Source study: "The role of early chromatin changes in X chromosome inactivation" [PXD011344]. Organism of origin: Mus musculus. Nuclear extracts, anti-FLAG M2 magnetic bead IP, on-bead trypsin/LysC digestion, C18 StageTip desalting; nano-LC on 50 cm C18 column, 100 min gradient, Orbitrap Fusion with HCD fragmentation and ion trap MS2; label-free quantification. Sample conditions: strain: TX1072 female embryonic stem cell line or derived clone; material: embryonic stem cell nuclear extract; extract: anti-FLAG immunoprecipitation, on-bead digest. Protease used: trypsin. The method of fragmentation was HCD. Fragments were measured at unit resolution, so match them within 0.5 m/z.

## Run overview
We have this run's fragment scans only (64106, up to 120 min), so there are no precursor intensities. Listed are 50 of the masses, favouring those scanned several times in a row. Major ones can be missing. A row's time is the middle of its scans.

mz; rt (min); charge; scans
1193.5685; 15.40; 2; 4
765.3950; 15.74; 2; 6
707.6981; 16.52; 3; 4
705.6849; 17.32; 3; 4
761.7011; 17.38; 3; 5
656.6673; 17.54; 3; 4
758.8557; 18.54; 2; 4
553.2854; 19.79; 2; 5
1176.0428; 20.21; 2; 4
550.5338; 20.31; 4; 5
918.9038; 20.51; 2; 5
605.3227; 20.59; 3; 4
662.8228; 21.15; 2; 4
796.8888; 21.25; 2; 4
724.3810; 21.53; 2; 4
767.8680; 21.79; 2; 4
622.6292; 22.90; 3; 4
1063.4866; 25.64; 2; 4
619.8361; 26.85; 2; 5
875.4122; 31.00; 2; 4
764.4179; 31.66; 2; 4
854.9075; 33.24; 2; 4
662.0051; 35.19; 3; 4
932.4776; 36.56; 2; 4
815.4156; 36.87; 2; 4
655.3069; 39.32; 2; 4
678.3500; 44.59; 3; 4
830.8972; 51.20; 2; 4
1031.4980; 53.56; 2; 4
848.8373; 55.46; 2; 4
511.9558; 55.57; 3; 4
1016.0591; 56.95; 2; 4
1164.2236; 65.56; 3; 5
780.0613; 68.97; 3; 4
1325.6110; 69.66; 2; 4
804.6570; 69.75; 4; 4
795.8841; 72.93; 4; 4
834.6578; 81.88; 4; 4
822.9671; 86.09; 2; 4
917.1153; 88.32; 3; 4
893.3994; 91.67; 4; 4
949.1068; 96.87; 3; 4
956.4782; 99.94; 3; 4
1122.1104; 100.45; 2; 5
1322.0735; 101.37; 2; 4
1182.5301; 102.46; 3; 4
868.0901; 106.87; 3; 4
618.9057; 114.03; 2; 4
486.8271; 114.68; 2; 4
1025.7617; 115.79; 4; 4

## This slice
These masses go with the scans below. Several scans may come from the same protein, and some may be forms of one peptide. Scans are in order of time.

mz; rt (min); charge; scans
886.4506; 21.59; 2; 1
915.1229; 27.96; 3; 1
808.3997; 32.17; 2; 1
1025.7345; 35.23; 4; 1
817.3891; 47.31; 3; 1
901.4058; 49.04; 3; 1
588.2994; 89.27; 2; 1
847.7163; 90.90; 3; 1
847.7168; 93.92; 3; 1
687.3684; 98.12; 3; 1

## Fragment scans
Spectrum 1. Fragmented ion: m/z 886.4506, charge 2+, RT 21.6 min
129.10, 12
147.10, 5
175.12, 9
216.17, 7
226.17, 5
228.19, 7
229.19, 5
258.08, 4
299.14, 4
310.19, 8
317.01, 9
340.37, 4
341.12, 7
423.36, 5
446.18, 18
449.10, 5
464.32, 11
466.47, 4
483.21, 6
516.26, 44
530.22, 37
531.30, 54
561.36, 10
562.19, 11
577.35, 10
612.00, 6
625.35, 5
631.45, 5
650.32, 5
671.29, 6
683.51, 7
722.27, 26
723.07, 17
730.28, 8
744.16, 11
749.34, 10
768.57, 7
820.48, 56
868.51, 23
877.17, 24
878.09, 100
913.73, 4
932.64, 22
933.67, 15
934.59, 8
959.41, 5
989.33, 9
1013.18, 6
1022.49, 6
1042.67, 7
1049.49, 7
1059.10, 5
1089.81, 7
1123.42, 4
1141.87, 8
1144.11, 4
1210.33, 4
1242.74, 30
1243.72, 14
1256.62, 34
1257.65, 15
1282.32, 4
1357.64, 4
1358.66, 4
Best hit: REEDAEKAVIDLNNR
Probability: 0.99
Runners-up: -
Fragment assignments:
175.12 y1
516.26 y4
631.45 y5
1042.67 y9
1242.74 y11
1357.64 y12
744.16 y13++
530.22 b4
730.28 b6
1256.62 b11
577.35 y10-H2O++
129.10 a1
258.08 a2
1243.72 y11 13C
1257.65 b11 13C
1358.66 y12 13C

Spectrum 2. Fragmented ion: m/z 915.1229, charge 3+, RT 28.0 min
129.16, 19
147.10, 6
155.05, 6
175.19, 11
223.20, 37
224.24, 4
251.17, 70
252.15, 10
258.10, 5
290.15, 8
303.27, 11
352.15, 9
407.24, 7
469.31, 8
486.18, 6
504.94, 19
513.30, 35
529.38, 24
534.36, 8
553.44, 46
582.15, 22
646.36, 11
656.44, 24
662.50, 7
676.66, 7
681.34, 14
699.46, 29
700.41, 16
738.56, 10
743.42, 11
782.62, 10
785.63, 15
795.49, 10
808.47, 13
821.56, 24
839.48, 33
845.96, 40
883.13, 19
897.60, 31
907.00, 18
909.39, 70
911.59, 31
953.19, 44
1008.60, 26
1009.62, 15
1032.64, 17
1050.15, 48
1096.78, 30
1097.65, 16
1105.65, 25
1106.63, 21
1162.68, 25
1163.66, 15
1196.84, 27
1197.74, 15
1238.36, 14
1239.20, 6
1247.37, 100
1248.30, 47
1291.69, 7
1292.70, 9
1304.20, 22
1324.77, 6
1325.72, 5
Best hit: HLTTVEGTPGTTEQEGPPPDGLPEKR
Probability: 0.99
Runners-up: -
Fragment assignments:
175.19 y1
303.27 y2
529.38 y4
699.46 y6
911.59 y8
1008.60 y9
504.94 y9++
1105.65 y10
553.44 y10++
1162.68 y11
582.15 y11++
1291.69 y12
646.36 y12++
953.19 y18++
1096.78 y21++
1196.84 y23++
1247.37 y24++
251.17 b2
352.15 b3
681.34 b6
738.56 b7
839.48 b8
1324.77 b13
1238.36 y24-H2O++
534.36 b5-H2O
821.56 b8-H2O
782.62 b15-H2O++
223.20 a2
909.39 precursor-H2O+++
700.41 y6 13C
1009.62 y9 13C
1106.63 y10 13C
1163.66 y11 13C
1325.72 b13 13C

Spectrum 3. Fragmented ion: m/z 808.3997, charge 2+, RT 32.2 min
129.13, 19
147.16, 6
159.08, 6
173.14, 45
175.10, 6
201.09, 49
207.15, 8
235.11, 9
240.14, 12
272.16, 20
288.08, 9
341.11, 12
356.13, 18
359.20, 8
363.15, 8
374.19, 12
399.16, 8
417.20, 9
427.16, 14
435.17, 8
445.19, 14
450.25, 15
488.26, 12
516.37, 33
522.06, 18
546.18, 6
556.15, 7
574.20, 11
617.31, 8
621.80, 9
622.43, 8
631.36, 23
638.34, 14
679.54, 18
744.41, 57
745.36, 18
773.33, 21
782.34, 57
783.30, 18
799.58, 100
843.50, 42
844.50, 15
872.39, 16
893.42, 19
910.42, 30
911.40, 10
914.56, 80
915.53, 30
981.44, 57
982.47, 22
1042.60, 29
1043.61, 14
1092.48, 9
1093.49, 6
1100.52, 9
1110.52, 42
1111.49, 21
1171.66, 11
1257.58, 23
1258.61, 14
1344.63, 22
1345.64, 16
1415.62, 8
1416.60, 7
Compared with scan 1, this peptide measures about 156.10 Da lighter. Shared peaks include that scan's y1, y4, y5 and y9. Shifted by that mass: scan 1's b4 to 374.19 (b3 here), b6 to 574.20 (b5 here), b11 to 1100.52 (b10 here).
Best hit: EEDAEKAVIDLNNR
Probability: 0.99
Runners-up: -
Fragment assignments:
175.10 y1
516.37 y4
631.36 y5
744.41 y6
843.50 y7
914.56 y8
1042.60 y9
522.06 y9++
1171.66 y10
621.80 y11++
679.54 y12++
374.19 b3
445.19 b4
574.20 b5
773.33 b7
872.39 b8
1100.52 b10
272.16 y2-NH3
356.13 b3-H2O
427.16 b4-H2O
556.15 b5-H2O
417.20 a4
546.18 a5
799.58 precursor-H2O++
745.36 y6 13C
844.50 y7 13C
915.53 y8 13C
1043.61 y9 13C

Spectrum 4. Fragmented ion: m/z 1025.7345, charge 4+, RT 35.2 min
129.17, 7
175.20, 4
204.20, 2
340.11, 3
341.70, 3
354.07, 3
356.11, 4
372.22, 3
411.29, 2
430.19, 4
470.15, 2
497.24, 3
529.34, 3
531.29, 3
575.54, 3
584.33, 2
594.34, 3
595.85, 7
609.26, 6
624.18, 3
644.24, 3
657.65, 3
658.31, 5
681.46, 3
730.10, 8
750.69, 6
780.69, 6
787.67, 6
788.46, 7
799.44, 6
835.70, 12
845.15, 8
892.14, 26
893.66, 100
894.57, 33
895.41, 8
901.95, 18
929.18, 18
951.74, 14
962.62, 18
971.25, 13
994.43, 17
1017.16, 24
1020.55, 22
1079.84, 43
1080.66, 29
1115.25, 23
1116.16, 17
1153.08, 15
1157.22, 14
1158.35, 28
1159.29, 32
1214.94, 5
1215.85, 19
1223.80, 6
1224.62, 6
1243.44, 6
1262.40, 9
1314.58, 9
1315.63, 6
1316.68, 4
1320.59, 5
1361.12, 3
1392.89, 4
Best hit: ADKDVDAGRGEEAPEELSAGAEDPGANPQEDVQRPPAPGR with an M+2 precursor
Probability: 0.90
Runners-up: -
Fragment assignments:
175.20 y1
497.24 y5
594.34 y6
845.15 y16++
893.66 y17++
1079.84 y21++
1115.25 y22++
1158.35 y23++
1392.89 y27++
929.18 y27+++
1262.40 y37+++
430.19 b4
529.34 b5
644.24 b6
1243.44 b12
1314.58 b13
835.70 b16++
892.14 b17++
971.25 b19++
1157.22 b23++
1315.63 b13 13C

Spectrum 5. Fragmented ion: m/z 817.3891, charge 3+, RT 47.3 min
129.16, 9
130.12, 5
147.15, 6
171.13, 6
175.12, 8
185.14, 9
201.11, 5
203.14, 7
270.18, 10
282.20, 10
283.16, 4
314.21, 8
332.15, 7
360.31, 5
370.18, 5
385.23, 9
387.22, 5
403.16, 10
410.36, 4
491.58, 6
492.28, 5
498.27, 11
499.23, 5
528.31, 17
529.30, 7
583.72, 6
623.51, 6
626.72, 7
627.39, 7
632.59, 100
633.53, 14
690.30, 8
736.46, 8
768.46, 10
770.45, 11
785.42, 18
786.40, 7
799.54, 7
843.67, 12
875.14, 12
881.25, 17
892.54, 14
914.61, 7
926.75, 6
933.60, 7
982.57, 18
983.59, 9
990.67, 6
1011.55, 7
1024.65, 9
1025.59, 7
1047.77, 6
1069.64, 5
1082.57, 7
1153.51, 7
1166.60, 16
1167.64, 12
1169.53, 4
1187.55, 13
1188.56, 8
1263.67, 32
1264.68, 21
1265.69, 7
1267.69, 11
Best hit: TTEAPCSPGSQQPPSPDELPANVK
Probability: 0.99
Runners-up: -
Fragment assignments:
147.15 y1
360.31 y3
528.31 y5
770.45 y7
982.57 y9
1069.64 y10
1166.60 y11
583.72 y11++
1263.67 y12
632.59 y12++
881.25 y17++
1024.65 y20++
203.14 b2
332.15 b3
403.16 b4
690.30 b7
1187.55 b12
129.16 y1-H2O
185.14 b2-H2O
314.21 b3-H2O
1169.53 b12-H2O
175.12 a2
529.30 y5 13C
983.59 y9 13C
1167.64 y11 13C
1188.56 b12 13C
1264.68 y12 13C

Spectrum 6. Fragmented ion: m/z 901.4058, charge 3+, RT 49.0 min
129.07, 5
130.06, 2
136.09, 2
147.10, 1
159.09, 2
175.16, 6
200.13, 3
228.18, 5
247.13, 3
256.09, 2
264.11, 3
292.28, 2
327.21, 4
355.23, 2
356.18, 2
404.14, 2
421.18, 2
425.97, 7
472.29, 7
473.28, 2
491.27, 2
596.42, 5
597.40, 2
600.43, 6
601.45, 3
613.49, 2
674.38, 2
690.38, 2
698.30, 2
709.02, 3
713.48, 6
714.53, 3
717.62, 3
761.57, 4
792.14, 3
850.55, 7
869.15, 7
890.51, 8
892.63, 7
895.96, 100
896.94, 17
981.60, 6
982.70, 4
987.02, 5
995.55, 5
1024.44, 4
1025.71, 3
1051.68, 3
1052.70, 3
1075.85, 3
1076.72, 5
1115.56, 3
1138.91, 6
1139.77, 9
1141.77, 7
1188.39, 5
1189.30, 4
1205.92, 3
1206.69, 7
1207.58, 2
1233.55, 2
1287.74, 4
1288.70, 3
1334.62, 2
Best hit: QYEM[Oxidation]GECT[Dehydrated]RGGFCNFMHLKPISR
Probability: 0.70
Runners-up: QYEMGECT[Dehydrated]RGGFCNFM[Oxidation]HLKPISR 0.15; none of these 0.15
Same sequence; the site is what is uncertain.
Fragment assignments for the leading candidate:
175.16 y1
472.29 y4
600.43 y5
713.48 y6
850.55 y7
981.60 y8
491.27 y8++
1141.77 y20++
1287.74 y22++
292.28 b2
421.18 b3
995.55 b17++
404.14 b3-NH3
264.11 a2
136.09 imm. Y
473.28 y4 13C
601.45 y5 13C
714.53 y6 13C
982.70 y8 13C

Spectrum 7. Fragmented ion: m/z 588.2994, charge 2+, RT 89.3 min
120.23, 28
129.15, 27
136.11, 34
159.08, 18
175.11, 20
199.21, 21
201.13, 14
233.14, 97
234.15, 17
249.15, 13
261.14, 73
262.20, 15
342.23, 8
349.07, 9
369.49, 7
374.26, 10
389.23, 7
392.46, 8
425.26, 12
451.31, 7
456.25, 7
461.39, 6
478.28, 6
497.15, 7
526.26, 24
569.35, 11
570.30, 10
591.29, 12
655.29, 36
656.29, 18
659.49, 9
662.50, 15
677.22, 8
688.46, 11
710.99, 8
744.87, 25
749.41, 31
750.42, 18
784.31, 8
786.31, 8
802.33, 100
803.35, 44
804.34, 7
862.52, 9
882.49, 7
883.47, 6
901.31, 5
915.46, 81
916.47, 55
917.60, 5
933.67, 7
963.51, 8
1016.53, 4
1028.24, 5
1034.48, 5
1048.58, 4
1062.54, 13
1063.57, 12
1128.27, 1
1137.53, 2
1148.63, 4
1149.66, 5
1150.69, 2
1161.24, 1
Best hit: LFIFETFCR
Probability: 0.99
Runners-up: -
Fragment assignments:
175.11 y1
425.26 y3
526.26 y4
655.29 y5
802.33 y6
915.46 y7
1062.54 y8
261.14 b2
374.26 b3
784.31 y6-H2O
233.14 a2
120.23 imm. F
656.29 y5 13C
803.35 y6 13C
916.47 y7 13C

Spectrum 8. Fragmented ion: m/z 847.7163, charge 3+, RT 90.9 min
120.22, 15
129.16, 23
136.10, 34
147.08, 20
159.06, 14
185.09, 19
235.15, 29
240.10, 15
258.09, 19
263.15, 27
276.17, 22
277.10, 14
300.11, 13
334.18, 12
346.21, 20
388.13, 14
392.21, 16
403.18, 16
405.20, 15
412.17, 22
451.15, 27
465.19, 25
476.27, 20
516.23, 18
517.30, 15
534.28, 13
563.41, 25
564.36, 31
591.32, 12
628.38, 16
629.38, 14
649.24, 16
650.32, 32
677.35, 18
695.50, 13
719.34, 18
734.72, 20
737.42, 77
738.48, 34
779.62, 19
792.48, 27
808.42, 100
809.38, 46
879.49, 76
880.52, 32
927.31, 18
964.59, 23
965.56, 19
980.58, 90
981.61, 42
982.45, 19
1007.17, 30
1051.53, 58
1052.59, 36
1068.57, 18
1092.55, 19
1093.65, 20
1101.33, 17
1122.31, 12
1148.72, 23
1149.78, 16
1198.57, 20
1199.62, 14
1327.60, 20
Best hit: RTRDVINEDDPEPEPEDEETR
Probability: 0.90
Runners-up: -
Fragment assignments:
276.17 y2
405.20 y3
534.28 y4
649.24 y5
1101.33 y9
1327.60 y11
779.62 y13++
1007.17 y17++
258.09 b2
628.38 b5
388.13 y3-NH3
516.23 y4-H2O
240.10 b2-H2O
129.16 a1

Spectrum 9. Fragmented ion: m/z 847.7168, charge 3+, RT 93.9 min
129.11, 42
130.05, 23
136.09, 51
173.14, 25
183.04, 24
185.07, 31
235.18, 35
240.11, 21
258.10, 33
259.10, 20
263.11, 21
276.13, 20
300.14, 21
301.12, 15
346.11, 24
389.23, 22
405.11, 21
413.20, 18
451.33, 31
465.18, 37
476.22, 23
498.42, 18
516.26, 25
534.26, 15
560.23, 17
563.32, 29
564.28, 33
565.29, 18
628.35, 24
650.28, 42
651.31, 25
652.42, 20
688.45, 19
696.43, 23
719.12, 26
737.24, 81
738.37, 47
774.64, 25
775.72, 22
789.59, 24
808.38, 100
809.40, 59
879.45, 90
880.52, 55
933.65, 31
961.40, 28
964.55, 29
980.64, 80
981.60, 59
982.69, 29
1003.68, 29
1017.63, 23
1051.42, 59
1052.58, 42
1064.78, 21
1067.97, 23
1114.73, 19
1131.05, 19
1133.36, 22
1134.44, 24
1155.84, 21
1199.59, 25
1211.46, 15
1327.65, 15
Best hit: YAEQQDEEEKGEGSKGLEEEEK
Probability: 0.80
Runners-up: none of these 0.20
Fragment assignments:
276.13 y2
405.11 y3
534.26 y4
560.23 y15+++
235.18 b2
719.12 b12++
1133.36 b20++
129.11 y1-H2O
516.26 y4-H2O
346.11 b3-H2O
961.40 y8 or y17++
136.09 imm. Y

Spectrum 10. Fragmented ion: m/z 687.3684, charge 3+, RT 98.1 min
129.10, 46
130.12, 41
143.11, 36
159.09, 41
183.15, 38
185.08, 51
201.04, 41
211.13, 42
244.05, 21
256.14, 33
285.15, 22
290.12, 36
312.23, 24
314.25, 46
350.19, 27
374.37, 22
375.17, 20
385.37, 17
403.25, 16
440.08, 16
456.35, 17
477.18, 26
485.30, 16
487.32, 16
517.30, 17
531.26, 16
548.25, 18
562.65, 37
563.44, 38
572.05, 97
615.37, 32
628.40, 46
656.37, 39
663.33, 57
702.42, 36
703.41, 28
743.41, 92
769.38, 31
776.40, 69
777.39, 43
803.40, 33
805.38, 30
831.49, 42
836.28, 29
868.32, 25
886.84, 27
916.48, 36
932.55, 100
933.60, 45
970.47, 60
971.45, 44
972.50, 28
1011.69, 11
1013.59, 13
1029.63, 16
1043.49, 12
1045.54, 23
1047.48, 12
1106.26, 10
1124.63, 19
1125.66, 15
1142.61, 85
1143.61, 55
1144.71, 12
Best hit: AAPCIYWLPLTESQIVQK
Probability: 0.99
Runners-up: -
Fragment assignments:
374.37 y3
487.32 y4
615.37 y5
702.42 y6
831.49 y7
932.55 y8
1045.54 y9
1142.61 y10
572.05 y10++
628.40 y11++
803.40 y13++
143.11 b2
456.35 b5
805.38 b7
403.25 b7++
129.10 y1-H2O
1124.63 y10-H2O
159.09 imm. W
933.60 y8 13C
1125.66 y10-H2O 13C
1143.61 y10 13C

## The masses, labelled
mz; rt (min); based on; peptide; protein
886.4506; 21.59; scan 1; REEDAEKAVIDLNNR; U2af1
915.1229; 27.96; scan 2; HLTTVEGTPGTTEQEGPPPDGLPEKR; Arid1a
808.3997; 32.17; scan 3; EEDAEKAVIDLNNR; U2af1
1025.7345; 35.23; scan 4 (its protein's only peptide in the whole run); ADKDVDAGRGEEAPEELSAGAEDPGANPQEDVQRPPAPGR with an M+2 precursor; Ddx51 (rests on one peptide)
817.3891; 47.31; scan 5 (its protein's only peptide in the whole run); TTEAPCSPGSQQPPSPDELPANVK; Scrib (rests on one peptide)
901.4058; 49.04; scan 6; QYEM[Oxidation]GECT[Dehydrated]RGGFCNFMHLKPISR (site uncertain); U2af1
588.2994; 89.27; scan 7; LFIFETFCR; Eif3e
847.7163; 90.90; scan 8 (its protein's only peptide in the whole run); RTRDVINEDDPEPEPEDEETR; Tmc1 (rests on one peptide)
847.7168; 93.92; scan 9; YAEQQDEEEKGEGSKGLEEEEK (uncertain); -
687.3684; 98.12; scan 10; AAPCIYWLPLTESQIVQK; Acin1

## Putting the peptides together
- Scans 1, 3 and 6: 3 peptides of Splicing factor U2AF 35 kDa subunit (U2af1, Q9D883). These scans cover residues 119-133 and 157-179 of its 239 residues.